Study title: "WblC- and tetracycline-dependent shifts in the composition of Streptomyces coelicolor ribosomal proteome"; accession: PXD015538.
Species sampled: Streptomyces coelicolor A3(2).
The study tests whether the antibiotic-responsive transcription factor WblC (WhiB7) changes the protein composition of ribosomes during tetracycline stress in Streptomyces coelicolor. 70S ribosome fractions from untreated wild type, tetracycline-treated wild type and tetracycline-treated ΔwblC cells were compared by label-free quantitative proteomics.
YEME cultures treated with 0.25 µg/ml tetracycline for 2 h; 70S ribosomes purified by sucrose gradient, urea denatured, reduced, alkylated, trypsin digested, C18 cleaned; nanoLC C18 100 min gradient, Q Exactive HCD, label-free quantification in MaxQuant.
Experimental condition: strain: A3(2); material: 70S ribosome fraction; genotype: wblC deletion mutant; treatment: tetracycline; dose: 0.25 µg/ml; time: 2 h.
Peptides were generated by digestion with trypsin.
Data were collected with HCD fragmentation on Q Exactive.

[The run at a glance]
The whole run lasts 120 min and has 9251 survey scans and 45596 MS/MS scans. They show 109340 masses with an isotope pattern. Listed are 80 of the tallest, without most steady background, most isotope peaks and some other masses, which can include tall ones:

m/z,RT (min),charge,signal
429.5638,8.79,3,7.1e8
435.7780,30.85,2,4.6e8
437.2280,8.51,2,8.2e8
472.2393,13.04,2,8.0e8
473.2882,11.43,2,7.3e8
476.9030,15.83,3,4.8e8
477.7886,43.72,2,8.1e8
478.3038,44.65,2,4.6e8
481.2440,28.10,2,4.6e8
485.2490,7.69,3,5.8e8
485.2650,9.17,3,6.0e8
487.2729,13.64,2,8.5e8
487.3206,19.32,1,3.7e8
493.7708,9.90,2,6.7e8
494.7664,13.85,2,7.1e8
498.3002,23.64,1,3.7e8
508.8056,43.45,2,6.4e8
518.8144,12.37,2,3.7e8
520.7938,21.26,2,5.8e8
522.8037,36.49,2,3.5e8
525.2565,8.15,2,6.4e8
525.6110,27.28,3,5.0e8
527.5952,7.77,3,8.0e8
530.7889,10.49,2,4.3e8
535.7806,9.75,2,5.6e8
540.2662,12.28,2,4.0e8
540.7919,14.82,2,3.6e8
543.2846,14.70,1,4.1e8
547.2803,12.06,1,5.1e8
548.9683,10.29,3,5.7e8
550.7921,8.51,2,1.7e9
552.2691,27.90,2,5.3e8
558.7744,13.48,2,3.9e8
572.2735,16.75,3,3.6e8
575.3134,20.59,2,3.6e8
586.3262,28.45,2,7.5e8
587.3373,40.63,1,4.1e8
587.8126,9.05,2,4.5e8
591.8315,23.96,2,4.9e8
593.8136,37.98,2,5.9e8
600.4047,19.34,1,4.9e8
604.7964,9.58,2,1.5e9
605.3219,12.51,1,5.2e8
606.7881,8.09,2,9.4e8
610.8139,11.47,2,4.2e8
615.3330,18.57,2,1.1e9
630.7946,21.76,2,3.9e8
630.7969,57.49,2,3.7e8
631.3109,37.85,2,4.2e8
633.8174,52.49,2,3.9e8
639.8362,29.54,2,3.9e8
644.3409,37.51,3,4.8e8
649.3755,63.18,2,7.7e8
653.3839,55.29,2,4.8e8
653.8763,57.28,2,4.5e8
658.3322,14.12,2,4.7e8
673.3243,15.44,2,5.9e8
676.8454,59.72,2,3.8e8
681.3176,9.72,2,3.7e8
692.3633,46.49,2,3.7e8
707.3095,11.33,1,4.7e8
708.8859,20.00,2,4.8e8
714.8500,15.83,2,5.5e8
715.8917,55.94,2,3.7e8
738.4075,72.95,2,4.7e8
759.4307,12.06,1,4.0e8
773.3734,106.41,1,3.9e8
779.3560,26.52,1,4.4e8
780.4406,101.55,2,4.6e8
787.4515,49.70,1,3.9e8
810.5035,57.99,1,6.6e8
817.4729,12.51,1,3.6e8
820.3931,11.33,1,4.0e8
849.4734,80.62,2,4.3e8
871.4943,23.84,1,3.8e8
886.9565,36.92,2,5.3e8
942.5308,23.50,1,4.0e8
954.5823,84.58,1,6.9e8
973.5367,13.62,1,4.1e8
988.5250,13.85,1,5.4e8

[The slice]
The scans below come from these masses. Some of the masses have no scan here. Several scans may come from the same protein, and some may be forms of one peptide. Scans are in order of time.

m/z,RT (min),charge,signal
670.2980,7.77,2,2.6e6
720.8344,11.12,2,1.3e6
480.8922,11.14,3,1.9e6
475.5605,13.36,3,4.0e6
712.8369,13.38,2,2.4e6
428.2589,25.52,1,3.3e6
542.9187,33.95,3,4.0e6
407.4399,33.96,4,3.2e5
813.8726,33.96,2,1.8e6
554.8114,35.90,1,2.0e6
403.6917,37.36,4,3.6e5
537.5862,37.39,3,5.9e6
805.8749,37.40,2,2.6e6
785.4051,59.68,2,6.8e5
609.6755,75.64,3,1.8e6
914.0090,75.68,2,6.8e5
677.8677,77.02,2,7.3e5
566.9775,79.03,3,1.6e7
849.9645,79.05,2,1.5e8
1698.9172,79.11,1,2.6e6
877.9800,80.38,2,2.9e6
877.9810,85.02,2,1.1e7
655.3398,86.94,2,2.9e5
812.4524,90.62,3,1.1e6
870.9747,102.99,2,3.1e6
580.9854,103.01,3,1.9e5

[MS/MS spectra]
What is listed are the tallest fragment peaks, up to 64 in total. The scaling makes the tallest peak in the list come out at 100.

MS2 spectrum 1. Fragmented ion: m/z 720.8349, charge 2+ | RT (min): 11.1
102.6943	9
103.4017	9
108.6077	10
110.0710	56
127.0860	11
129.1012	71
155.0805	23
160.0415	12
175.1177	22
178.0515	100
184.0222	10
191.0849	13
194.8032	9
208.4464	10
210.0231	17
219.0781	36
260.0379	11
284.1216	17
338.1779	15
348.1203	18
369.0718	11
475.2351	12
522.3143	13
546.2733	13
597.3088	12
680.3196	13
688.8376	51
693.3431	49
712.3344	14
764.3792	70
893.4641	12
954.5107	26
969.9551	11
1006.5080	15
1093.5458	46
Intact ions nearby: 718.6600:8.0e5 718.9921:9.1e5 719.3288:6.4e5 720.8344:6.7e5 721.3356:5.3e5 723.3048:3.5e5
Rank 1: M(ox)AESNKAFAHYR
Estimated confidence: confident, 99%
From: Small ribosomal subunit protein uS7 (rspG, Q9L0K4)
Fragment ions: 764.3792 y(6); 110.0710 immonium H; 688.8376 precursor-CH4SO^2; 693.3431 y(5); 1093.5458 y(9); 219.0781 b(2); 155.0805 b(2)-CH4SO; 175.1177 y(1); 348.1203 b(3); 284.1216 b(3)-CH4SO; 1006.5080 y(8); 338.1779 y(2); 546.2733 y(4); 191.0849 a(2); 475.2351 y(3)

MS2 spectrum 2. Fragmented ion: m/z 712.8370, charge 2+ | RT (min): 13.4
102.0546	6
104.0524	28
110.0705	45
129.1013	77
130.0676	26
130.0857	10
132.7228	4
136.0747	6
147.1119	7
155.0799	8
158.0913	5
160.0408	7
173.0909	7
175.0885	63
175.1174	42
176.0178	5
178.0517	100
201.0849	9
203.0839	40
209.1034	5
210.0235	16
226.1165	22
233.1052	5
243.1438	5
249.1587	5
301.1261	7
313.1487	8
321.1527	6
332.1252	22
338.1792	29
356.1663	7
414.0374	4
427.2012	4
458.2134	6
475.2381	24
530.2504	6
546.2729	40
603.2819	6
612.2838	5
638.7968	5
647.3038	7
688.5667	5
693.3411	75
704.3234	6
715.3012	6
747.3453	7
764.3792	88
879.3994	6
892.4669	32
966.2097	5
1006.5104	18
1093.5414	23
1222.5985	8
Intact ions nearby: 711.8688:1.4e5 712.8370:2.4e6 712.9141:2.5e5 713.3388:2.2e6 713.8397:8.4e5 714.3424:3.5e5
Compared with scan 1, this peptide measures about 16.00 Da lighter. Recurring here: that scan's y(1), y(2), y(3), y(4), y(5), y(6), y(8) and y(9). Moved by the same mass: that scan's b(2) to 203.0839, b(3) to 332.1252.
Rank 1: MAESNKAFAHYR
Estimated confidence: confident, 99%
From: Small ribosomal subunit protein uS7 (rspG, Q9L0K4)
Fragment ions: 764.3792 y(6); 693.3411 y(5); 175.0885 a(2); 110.0705 immonium H; 175.1174 y(1); 203.0839 b(2); 546.2729 y(4); 892.4669 y(7); 338.1792 y(2); 104.0524 immonium M; 475.2381 y(3); 1093.5414 y(9); 332.1252 b(3); 1006.5104 y(8); 201.0849 int AE; 1222.5985 y(10); 173.0909 int AE-CO; 747.3453 y(6)-NH3; 301.1261 int HY; 356.1663 int FAH; 136.0747 immonium Y; 704.3234 precursor-NH3^2; 715.3012 b(7)-NH3; 458.2134 y(3)-NH3; 102.0546 immonium E; 603.2819 y(10)-NH3^2; 321.1527 y(2)-NH3; 879.3994 b(8); 209.1034 int AH; 243.1438 int NK; 638.7968 y(11)-NH3^2; 158.0913 y(1)-NH3

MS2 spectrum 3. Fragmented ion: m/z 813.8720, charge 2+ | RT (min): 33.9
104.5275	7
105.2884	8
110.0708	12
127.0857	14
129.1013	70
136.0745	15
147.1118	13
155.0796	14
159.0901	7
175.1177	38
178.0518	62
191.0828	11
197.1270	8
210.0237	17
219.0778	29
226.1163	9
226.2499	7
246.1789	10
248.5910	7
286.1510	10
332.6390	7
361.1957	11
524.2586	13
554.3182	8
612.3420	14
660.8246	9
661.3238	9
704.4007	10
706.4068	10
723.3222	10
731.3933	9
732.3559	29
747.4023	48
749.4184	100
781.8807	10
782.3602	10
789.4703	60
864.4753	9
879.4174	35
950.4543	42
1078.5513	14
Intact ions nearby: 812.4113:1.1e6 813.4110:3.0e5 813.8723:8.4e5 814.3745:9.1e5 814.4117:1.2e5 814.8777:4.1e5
Relative to scan 1, the neutral mass is about 186.07 Da heavier. The peaks in common include scan 1's b(2). Shifted by that mass: that scan's y(1) to 361.1957 (y(2) here), y(2) to 524.2586 (y(3) here), y(3) to 661.3238 (y(4) here), y(4) to 732.3559 (y(5) here), y(5) to 879.4174 (y(6) here).
Rank 1: M(ox)AESNKAFAHYRW
Estimated confidence: confident, 99%
From: Small ribosomal subunit protein uS7 (rspG, Q9L0K4)
Fragment ions: 950.4543 y(7); 879.4174 y(6); 219.0778 b(2); 732.3559 y(5); 136.0745 immonium Y; 1078.5513 y(8); 155.0796 b(2)-CH4SO; 524.2586 y(3); 110.0708 immonium H; 191.0828 a(2); 361.1957 y(2); 661.3238 y(4); 159.0901 immonium W

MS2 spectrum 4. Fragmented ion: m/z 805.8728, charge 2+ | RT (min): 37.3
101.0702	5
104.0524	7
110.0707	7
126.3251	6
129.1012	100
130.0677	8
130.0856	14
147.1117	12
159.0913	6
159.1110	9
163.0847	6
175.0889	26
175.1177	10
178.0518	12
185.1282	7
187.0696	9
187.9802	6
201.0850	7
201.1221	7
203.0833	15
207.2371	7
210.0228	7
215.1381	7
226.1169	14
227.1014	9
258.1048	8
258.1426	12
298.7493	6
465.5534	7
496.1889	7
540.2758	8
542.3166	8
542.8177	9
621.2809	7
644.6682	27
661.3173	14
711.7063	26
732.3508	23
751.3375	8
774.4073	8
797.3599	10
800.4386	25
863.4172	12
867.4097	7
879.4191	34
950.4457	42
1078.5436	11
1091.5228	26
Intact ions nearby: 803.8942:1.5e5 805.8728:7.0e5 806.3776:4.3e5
Relative to scan 3, this peptide measures about 16.00 Da lighter. Recurring here: that scan's y(4), y(5) and y(8). Shifted by that mass: scan 3's b(2) to 203.0833.
Rank 1: MAESNKAFAHYRW
Estimated confidence: probable, 90%
From: Small ribosomal subunit protein uS7 (rspG, Q9L0K4)
Fragment ions: 950.4457 b(9); 879.4191 b(8); 175.0889 a(2); 732.3508 y(5); 203.0833 b(2); 661.3173 y(4); 1078.5436 y(8); 797.3599 precursor-NH3^2; 104.0524 immonium M; 110.0707 immonium H; 159.0913 immonium W

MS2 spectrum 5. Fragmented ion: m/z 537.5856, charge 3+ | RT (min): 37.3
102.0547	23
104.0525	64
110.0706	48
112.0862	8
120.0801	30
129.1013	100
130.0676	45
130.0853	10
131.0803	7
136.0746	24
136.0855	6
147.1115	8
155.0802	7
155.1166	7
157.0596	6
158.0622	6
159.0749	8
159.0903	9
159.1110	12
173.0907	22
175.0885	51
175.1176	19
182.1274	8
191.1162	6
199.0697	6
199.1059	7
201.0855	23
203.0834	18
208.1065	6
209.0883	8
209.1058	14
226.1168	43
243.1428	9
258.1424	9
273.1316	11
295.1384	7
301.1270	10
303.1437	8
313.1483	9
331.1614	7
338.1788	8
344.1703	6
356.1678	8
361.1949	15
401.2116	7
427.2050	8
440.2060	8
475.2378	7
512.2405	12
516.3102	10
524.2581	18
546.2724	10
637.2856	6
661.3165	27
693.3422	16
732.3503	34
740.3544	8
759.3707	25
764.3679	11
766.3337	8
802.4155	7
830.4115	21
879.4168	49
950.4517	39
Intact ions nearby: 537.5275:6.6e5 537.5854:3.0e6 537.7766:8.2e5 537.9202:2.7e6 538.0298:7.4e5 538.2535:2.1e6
Same neutral mass as scan 4, at another charge and at about the same time. The peaks in common include that scan's b(2), y(4) and y(5).
Rank 1: MAESNKAFAHYRW
Estimated confidence: confident, 99%
From: Small ribosomal subunit protein uS7 (rspG, Q9L0K4)
Fragment ions: 104.0525 immonium M; 175.0885 a(2); 879.4168 y(6); 110.0706 immonium H; 732.3503 y(5); 120.0801 immonium F; 661.3165 y(4); 136.0746 immonium Y; 102.0547 immonium E; 201.0855 int AE; 173.0907 int AE-CO; 203.0834 b(2); 524.2581 y(3); 361.1949 y(2); 273.1316 int HY-CO; 301.1270 int HY; 243.1428 int NK; 159.0903 immonium W; 356.1678 int FAH; 440.2060 b(8)^2; 427.2050 int AFAH; 112.0862 immonium R-NH3; 740.3544 y(12)^2; 331.1614 y(4)^2; 401.2116 int SNKA; 344.1703 y(2)-NH3

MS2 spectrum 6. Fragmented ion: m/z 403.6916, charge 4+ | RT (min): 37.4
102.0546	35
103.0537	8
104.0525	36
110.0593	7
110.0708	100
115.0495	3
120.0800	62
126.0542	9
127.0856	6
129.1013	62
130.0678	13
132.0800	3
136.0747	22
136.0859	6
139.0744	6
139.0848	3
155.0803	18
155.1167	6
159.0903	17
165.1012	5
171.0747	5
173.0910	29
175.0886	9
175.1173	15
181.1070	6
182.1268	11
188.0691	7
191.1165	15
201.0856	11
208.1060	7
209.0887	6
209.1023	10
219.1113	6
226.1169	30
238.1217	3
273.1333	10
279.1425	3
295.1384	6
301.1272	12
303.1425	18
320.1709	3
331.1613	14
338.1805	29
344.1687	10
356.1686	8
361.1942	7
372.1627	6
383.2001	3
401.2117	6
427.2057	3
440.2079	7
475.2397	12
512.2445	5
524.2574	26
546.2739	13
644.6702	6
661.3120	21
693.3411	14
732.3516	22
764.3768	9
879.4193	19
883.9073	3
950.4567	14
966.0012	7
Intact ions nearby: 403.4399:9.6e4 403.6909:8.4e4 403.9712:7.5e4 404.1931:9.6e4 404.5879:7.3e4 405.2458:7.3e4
Rank 1: MAESNKAFAHYRW via the M+1 peak
Estimated confidence: likely, 80%
From: Small ribosomal subunit protein uS7 (rspG, Q9L0K4), if the peptide is right
Fragment ions: 110.0708 immonium H; 120.0800 immonium F; 104.0525 immonium M; 102.0546 immonium E; 173.0910 int AE-CO; 524.2574 y(3); 732.3516 y(5); 136.0747 immonium Y; 661.3120 y(4); 879.4193 b(8); 159.0903 immonium W; 191.1165 int AF-CO; 950.4567 b(9); 331.1613 y(4)^2; 301.1272 int HY; 201.0856 int AE; 344.1687 y(2)-NH3; 209.1023 int AH; 273.1333 int HY-CO; 175.0886 a(2); 356.1686 int FAH; 361.1942 y(2); 440.2079 b(8)^2; 372.1627 int AHY; 219.1113 int AF; 181.1070 int AH-CO; 401.2117 int SNKA; 320.1709 int YR; 427.2057 y(10)^3

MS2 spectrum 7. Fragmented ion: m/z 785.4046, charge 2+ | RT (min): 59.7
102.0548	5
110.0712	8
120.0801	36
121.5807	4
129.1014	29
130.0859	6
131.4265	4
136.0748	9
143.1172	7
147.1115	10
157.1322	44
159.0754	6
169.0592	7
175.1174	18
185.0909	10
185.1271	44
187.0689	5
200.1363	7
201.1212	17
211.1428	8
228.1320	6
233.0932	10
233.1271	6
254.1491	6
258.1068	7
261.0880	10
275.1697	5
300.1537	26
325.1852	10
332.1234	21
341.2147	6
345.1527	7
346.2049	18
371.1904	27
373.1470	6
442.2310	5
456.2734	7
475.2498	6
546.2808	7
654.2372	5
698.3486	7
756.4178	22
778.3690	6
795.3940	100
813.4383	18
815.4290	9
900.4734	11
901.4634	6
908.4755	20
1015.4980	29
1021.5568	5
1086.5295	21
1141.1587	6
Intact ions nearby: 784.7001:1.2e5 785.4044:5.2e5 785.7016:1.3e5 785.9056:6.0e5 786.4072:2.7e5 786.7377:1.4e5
Rank 1: ALADLADSGPLAEAGAK
Estimated confidence: confident, 99%
From: Integral membrane transferase (SCO6752, Q8CJL9)
Fragment ions: 157.1322 a(2); 185.1271 b(2); 129.1014 y(1)-H2O; 1015.4980 y(11); 371.1904 b(4); 300.1537 int LAD; 756.4178 y(8); 1086.5295 y(12); 346.2049 y(4); 813.4383 y(9); 201.1212 y(2)-NH3; 900.4734 y(10); 147.1115 y(1); 258.1068 int EAG; 200.1363 y(2)-H2O; 546.2808 y(6); 130.0859 y(1)-NH3; 475.2498 y(5); 275.1697 y(3); 442.2310 y(10)-NH3^2; 102.0548 immonium E

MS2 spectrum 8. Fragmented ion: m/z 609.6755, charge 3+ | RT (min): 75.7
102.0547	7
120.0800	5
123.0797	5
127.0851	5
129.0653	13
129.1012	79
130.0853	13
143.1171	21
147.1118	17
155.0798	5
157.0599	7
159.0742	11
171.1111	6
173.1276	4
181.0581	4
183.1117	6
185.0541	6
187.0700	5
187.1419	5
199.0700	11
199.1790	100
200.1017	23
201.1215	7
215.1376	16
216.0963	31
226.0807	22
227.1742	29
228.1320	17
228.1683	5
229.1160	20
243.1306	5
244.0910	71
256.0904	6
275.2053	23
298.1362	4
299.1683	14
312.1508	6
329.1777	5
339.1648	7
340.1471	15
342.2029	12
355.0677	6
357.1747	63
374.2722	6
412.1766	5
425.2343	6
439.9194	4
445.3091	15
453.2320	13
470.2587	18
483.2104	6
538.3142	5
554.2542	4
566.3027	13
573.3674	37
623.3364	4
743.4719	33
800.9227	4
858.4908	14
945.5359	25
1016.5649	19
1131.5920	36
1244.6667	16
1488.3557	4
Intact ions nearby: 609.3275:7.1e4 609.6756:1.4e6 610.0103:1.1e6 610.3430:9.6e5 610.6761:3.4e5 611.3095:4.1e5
Rank 1: LLNELLDASN(deam)GLGAAVKK
Estimated confidence: confident, 99%
From: Small ribosomal subunit protein uS7 (rspG, Q9L0K4)
Fragment ions: 199.1790 a(2); 129.1012 y(1)-H2O; 244.0910 int NE; 357.1747 int LNE; 573.3674 y(6); 1131.5920 y(12); 743.4719 y(8); 216.0963 int NE-CO; 227.1742 b(2); 945.5359 y(10); 200.1017 int GAA; 275.2053 y(2); 226.0807 int NE-H2O; 143.1171 int GL-CO; 229.1160 int LD; 1016.5649 y(11); 470.2587 b(4); 147.1118 y(1); 228.1320 int LN; 215.1376 int EL-CO; 1244.6667 y(13); 445.3091 y(4); 858.4908 y(9); 299.1683 int GLGA; 129.0653 int GA; 130.0853 y(1)-NH3; 566.3027 y(12)^2; 453.2320 b(4)-NH3; 159.0742 int AS; 201.1215 int LD-CO; 102.0547 immonium E; 339.1648 int LNE-H2O; 171.1111 int GL; 374.2722 y(3); 243.1306 int EL; 228.1683 int VK; 187.0700 int DA; 800.9227 y(16)^2

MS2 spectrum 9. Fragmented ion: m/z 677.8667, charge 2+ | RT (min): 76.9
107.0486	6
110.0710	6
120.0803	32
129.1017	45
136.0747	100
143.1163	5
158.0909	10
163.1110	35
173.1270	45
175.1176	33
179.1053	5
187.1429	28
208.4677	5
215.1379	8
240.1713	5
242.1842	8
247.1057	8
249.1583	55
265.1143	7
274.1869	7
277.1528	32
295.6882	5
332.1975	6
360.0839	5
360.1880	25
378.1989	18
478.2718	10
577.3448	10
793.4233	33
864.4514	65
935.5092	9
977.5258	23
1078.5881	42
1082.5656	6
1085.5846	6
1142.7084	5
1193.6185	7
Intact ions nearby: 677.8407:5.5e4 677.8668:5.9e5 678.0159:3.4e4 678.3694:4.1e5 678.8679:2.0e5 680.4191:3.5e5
Rank 1: LYTLADTVGFVR
Estimated confidence: confident, 99%
From: GTPase HflX (hflX, O69972)
Fragment ions: 136.0747 immonium Y; 864.4514 y(8); 249.1583 a(2); 1078.5881 y(10); 175.1176 y(1); 793.4233 y(7); 120.0803 immonium F; 277.1528 b(2); 187.1429 int TL-CO; 360.1880 b(3)-H2O; 977.5258 y(9); 378.1989 b(3); 158.0909 y(1)-NH3; 577.3448 y(5); 478.2718 y(4); 247.1057 int YT-H2O; 215.1379 int TL; 265.1143 int YT; 274.1869 y(2)

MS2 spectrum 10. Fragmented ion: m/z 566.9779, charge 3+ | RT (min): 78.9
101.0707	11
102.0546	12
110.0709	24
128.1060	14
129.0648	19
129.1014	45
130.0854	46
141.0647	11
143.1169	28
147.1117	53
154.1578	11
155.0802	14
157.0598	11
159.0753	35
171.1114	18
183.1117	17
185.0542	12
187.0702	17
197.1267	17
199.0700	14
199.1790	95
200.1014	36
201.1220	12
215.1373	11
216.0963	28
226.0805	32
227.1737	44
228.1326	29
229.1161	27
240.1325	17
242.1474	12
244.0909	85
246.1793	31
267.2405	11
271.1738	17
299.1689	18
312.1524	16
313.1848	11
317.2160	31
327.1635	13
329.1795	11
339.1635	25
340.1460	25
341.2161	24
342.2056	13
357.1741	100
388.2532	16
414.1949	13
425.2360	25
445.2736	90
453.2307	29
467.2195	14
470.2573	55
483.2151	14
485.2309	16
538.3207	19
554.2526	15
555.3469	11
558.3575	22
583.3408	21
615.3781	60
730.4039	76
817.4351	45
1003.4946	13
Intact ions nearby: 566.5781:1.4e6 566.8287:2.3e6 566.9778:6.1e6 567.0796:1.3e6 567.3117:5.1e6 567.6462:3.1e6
Compared with scan 8, this peptide measures about 128.09 Da lighter. Recurring here: scan 8's b(2), b(4) and y(1). Moved by the same mass: scan 8's y(3) to 246.1793 (y(2) here), y(4) to 317.2160 (y(3) here), y(6) to 445.2736 (y(5) here), y(8) to 615.3781 (y(7) here), y(9) to 730.4039 (y(8) here).
Rank 1: LLNELLDASN(deam)GLGAAVK
Estimated confidence: confident, 99%
From: Small ribosomal subunit protein uS7 (rspG, Q9L0K4)
Fragment ions: 357.1741 int LNE; 199.1790 a(2); 445.2736 y(5); 244.0909 int NE; 730.4039 y(8); 615.3781 y(7); 470.2573 b(4); 147.1117 y(1); 130.0854 y(1)-NH3; 129.1014 y(1)-H2O; 817.4351 y(9); 227.1737 b(2); 200.1014 int GAA; 159.0753 int AS; 226.0805 int NE-H2O; 246.1793 y(2); 317.2160 y(3); 453.2307 b(4)-NH3; 228.1326 int LN; 143.1169 int GL-CO; 216.0963 int NE-CO; 229.1161 int LD; 339.1635 int LNE-H2O; 341.2161 b(3); 558.3575 y(6); 583.3408 b(5); 129.0648 int GA; 171.1114 int GL; 299.1689 int GLGA; 187.0702 int DA; 388.2532 y(4); 1003.4946 y(11); 102.0546 immonium E; 201.1220 int LD-CO; 242.1474 int LGA; 555.3469 a(5); 101.0707 int GA-CO; 141.0647 int AS-H2O; 313.1848 int LGAA

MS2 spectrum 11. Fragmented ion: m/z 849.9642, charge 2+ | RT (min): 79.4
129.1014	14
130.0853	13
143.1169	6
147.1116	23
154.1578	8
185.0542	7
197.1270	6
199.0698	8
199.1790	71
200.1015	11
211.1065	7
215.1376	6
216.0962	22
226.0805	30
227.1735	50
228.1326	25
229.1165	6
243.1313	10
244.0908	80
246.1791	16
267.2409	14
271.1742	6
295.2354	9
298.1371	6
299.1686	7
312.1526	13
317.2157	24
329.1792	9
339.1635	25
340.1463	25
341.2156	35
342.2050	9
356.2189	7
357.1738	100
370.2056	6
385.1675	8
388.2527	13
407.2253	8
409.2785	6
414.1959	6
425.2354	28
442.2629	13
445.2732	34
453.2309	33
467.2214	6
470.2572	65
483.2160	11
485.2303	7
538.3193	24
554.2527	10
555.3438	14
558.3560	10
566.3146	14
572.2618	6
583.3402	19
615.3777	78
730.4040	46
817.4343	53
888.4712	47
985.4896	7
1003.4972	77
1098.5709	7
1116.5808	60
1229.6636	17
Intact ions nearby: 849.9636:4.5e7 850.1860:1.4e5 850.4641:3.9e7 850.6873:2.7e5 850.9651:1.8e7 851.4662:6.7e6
The same neutral mass as scan 10, at another charge. The peaks in common include that scan's y(3), y(4), y(5), y(6), y(7), y(8), y(9) and y(11).
Rank 1: LLNELLDASN(deam)GLGAAVK
Estimated confidence: confident, 99%
From: Small ribosomal subunit protein uS7 (rspG, Q9L0K4)
Fragment ions: 357.1738 int LNE; 244.0908 int NE; 615.3777 y(7); 1003.4972 y(11); 199.1790 a(2); 470.2572 b(4); 1116.5808 y(12); 817.4343 y(9); 227.1735 b(2); 888.4712 y(10); 730.4040 y(8); 341.2156 b(3); 445.2732 y(5); 453.2309 b(4)-NH3; 226.0805 int NE-H2O; 228.1326 int LN; 339.1635 int LNE-H2O; 317.2157 y(3); 147.1116 y(1); 216.0962 int NE-CO; 583.3402 b(5); 1229.6636 y(13); 246.1791 y(2); 129.1014 y(1)-H2O; 555.3438 a(5); 566.3146 b(5)-NH3; 388.2527 y(4); 130.0853 y(1)-NH3; 442.2629 a(4); 200.1015 int GAA; 243.1313 int EL; 558.3560 y(6); 1098.5709 y(12)-H2O; 985.4896 y(11)-H2O; 299.1686 int GLGA; 215.1376 int EL-CO; 229.1165 int LD

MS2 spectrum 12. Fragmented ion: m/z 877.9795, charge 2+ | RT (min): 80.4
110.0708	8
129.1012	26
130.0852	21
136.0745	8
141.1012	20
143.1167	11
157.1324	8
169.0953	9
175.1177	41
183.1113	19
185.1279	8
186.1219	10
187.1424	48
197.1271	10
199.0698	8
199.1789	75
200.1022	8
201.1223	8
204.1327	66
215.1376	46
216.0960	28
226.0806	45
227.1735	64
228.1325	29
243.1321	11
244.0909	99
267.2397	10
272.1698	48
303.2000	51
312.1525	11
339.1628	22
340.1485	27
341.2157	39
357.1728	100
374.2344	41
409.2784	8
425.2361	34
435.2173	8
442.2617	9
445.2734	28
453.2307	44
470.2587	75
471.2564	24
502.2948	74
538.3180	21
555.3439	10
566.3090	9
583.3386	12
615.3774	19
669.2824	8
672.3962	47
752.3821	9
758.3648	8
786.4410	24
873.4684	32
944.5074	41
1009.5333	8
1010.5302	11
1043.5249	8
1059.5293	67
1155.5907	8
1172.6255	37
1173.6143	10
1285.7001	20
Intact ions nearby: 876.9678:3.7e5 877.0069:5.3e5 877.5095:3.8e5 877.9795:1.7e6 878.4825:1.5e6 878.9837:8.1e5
Rank 1: unknown

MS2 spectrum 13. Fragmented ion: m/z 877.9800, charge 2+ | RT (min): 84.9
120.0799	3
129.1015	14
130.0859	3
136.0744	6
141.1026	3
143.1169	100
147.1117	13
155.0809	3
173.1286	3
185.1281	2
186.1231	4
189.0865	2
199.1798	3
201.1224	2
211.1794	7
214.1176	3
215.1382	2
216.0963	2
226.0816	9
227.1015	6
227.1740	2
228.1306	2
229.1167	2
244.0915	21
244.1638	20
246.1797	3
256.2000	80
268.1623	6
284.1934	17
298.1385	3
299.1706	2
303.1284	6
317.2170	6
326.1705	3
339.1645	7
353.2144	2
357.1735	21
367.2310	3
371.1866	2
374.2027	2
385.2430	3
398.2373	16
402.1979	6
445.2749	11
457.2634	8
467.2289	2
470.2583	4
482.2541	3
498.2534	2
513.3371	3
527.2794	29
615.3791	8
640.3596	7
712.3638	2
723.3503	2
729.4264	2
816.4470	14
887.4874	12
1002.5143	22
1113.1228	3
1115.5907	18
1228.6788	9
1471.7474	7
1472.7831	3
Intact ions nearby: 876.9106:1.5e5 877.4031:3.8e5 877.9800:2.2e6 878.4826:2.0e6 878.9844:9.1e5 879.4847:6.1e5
Relative to scan 11, this peptide measures about 56.03 Da heavier. Recurring here: scan 11's y(1), y(2), y(3), y(5) and y(7).
Rank 1: (cam)-LLNELLDASNGLGAAVK
Estimated confidence: likely, 70%
From: Small ribosomal subunit protein uS7 (rspG, Q9L0K4), if the peptide is right
Fragment ions: 143.1169 a(1); 256.2000 a(2); 527.2794 b(4); 1002.5143 y(11); 357.1735 int LNE; 244.0915 int NE; 1115.5907 y(12); 284.1934 b(2); 398.2373 b(3); 816.4470 y(9); 129.1015 y(1)-H2O; 147.1117 y(1); 887.4874 y(10); 445.2749 y(5); 1228.6788 y(13); 226.0816 int NE-H2O; 615.3791 y(7); 339.1645 int LNE-H2O; 1471.7474 y(15); 640.3596 b(5); 317.2170 y(3); 470.2583 int LNEL; 199.1798 int LL-CO; 130.0859 y(1)-NH3; 246.1797 y(2); 729.4264 y(8); 201.1224 int LD-CO; 299.1706 int GLGA; 228.1306 int LN; 216.0963 int NE-CO; 227.1740 int LL; 229.1167 int LD

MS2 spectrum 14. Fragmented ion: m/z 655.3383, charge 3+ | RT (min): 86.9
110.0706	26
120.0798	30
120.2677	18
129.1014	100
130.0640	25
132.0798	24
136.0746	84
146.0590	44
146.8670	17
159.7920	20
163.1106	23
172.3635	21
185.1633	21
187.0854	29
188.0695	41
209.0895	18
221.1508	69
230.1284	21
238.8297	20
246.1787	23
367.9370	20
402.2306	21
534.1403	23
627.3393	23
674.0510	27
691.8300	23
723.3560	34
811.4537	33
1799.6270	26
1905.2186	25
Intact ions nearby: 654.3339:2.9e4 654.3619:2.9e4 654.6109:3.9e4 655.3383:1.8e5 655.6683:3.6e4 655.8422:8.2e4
Rank 1: no peptide assigned

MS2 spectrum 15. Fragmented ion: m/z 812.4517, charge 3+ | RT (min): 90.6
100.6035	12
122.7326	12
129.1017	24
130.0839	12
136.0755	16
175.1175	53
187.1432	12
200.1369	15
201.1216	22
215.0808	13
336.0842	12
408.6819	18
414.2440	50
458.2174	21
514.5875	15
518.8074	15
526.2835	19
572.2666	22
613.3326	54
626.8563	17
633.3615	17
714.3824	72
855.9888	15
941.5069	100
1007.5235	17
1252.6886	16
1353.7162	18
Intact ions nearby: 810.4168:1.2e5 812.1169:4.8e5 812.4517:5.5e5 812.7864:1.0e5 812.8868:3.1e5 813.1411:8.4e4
Rank 1: LGLTDPRFPLAAIQGAVTAQPAAR via the M+1 peak
Estimated confidence: probable, 90%
From: Integral membrane transferase (SCO6752, Q8CJL9)
Fragment ions: 941.5069 y(10); 714.3824 y(7); 613.3326 y(6); 175.1175 y(1); 414.2440 y(4); 201.1216 int VT; 526.2835 y(11)-H2O^2; 626.8563 b(12)^2; 1252.6886 b(12)

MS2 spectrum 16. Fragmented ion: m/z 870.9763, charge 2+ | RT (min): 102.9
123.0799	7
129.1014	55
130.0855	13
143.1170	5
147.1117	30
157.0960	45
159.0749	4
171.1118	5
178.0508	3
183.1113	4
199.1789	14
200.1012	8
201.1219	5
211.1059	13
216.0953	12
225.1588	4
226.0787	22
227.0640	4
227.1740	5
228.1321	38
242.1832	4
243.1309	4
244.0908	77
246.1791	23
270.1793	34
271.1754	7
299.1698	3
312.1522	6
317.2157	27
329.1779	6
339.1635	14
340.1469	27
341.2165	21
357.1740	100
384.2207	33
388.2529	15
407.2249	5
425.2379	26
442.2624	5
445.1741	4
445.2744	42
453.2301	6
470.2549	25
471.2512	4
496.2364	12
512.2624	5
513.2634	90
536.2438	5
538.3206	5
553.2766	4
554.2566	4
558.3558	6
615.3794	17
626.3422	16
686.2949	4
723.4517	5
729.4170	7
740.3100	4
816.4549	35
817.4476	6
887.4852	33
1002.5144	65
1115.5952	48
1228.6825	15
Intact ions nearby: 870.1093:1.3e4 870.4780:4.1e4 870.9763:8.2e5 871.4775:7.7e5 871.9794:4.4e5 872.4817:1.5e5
Against scan 11, the neutral mass is about 42.02 Da heavier. Shared peaks include scan 11's y(1), y(2), y(3), y(4), y(5), y(6) and y(7).
Rank 1: (carb)-LLNELLDASNGLGAAVK
Estimated confidence: probable, 90%
From: Small ribosomal subunit protein uS7 (rspG, Q9L0K4)
Fragment ions: 357.1740 int LNE; 513.2634 b(4); 244.0908 int NE; 1002.5144 y(11); 129.1014 a(1); 1115.5952 y(12); 157.0960 b(1); 445.2744 y(5); 228.1321 int LN; 816.4549 y(9); 270.1793 b(2); 887.4852 y(10); 384.2207 b(3); 147.1117 y(1); 317.2157 y(3); 470.2549 int LNEL; 246.1791 y(2); 226.0787 int NE-H2O; 615.3794 y(7); 626.3422 b(5); 388.2529 y(4); 1228.6825 y(13); 199.1789 int LL-CO; 339.1635 int LNE-H2O; 130.0855 y(1)-NH3; 496.2364 b(4)-NH3; 216.0953 int NE-CO; 200.1012 int GAA; 729.4170 y(8); 558.3558 y(6); 171.1118 int GL; 143.1170 int GL-CO; 227.1740 int LL; 243.1309 int EL; 159.0749 int AS; 242.1832 a(2); 299.1698 int GLGA

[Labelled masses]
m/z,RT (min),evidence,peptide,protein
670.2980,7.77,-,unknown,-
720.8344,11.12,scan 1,M(ox)AESNKAFAHYR,rspG
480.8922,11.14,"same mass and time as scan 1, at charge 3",M(ox)AESNKAFAHYR,rspG
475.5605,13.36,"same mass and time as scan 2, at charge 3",MAESNKAFAHYR,rspG
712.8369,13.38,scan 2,MAESNKAFAHYR,rspG
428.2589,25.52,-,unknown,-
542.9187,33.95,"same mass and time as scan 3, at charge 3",M(ox)AESNKAFAHYRW,rspG
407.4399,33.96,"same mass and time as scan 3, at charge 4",M(ox)AESNKAFAHYRW,rspG
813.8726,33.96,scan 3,M(ox)AESNKAFAHYRW,rspG
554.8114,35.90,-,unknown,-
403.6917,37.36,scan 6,MAESNKAFAHYRW via the M+1 peak (uncertain),"rspG, if the peptide is right"
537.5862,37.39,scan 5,MAESNKAFAHYRW,rspG
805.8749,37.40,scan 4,MAESNKAFAHYRW,rspG
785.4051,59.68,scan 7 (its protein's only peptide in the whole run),ALADLADSGPLAEAGAK,Integral membrane transferase (Q8CJL9) (rests on one peptide)
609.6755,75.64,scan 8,LLNELLDASN(deam)GLGAAVKK,rspG
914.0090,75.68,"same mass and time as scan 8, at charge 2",LLNELLDASN(deam)GLGAAVKK,rspG
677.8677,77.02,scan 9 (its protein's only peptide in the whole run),LYTLADTVGFVR,hflX (rests on one peptide)
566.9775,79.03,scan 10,LLNELLDASN(deam)GLGAAVK,rspG
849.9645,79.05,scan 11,LLNELLDASN(deam)GLGAAVK,rspG
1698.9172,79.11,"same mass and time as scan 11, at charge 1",LLNELLDASN(deam)GLGAAVK,rspG
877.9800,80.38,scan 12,unknown,-
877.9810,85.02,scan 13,(cam)-LLNELLDASNGLGAAVK (uncertain),"rspG, if the peptide is right"
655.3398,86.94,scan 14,unknown,-
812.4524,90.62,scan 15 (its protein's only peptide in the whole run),LGLTDPRFPLAAIQGAVTAQPAAR via the M+1 peak,Integral membrane transferase (Q8CJL9) (rests on one peptide)
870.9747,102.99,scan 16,(carb)-LLNELLDASNGLGAAVK,rspG
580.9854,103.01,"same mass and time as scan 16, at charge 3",(carb)-LLNELLDASNGLGAAVK,rspG

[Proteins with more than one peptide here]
- Scans 1, 2, 3, 4, 5, 8, 10, 11 and 16: 4 peptides of Small ribosomal subunit protein uS7 (rspG, Q9L0K4). These scans cover residues 120-137 and 144-156 of its 156 residues. Scans 6 and 13 may belong here too.
- Scans 7 and 15: 2 peptides of Integral membrane transferase (SCO6752, Q8CJL9). These scans cover residues 65-88 and 399-415 of its 605 residues.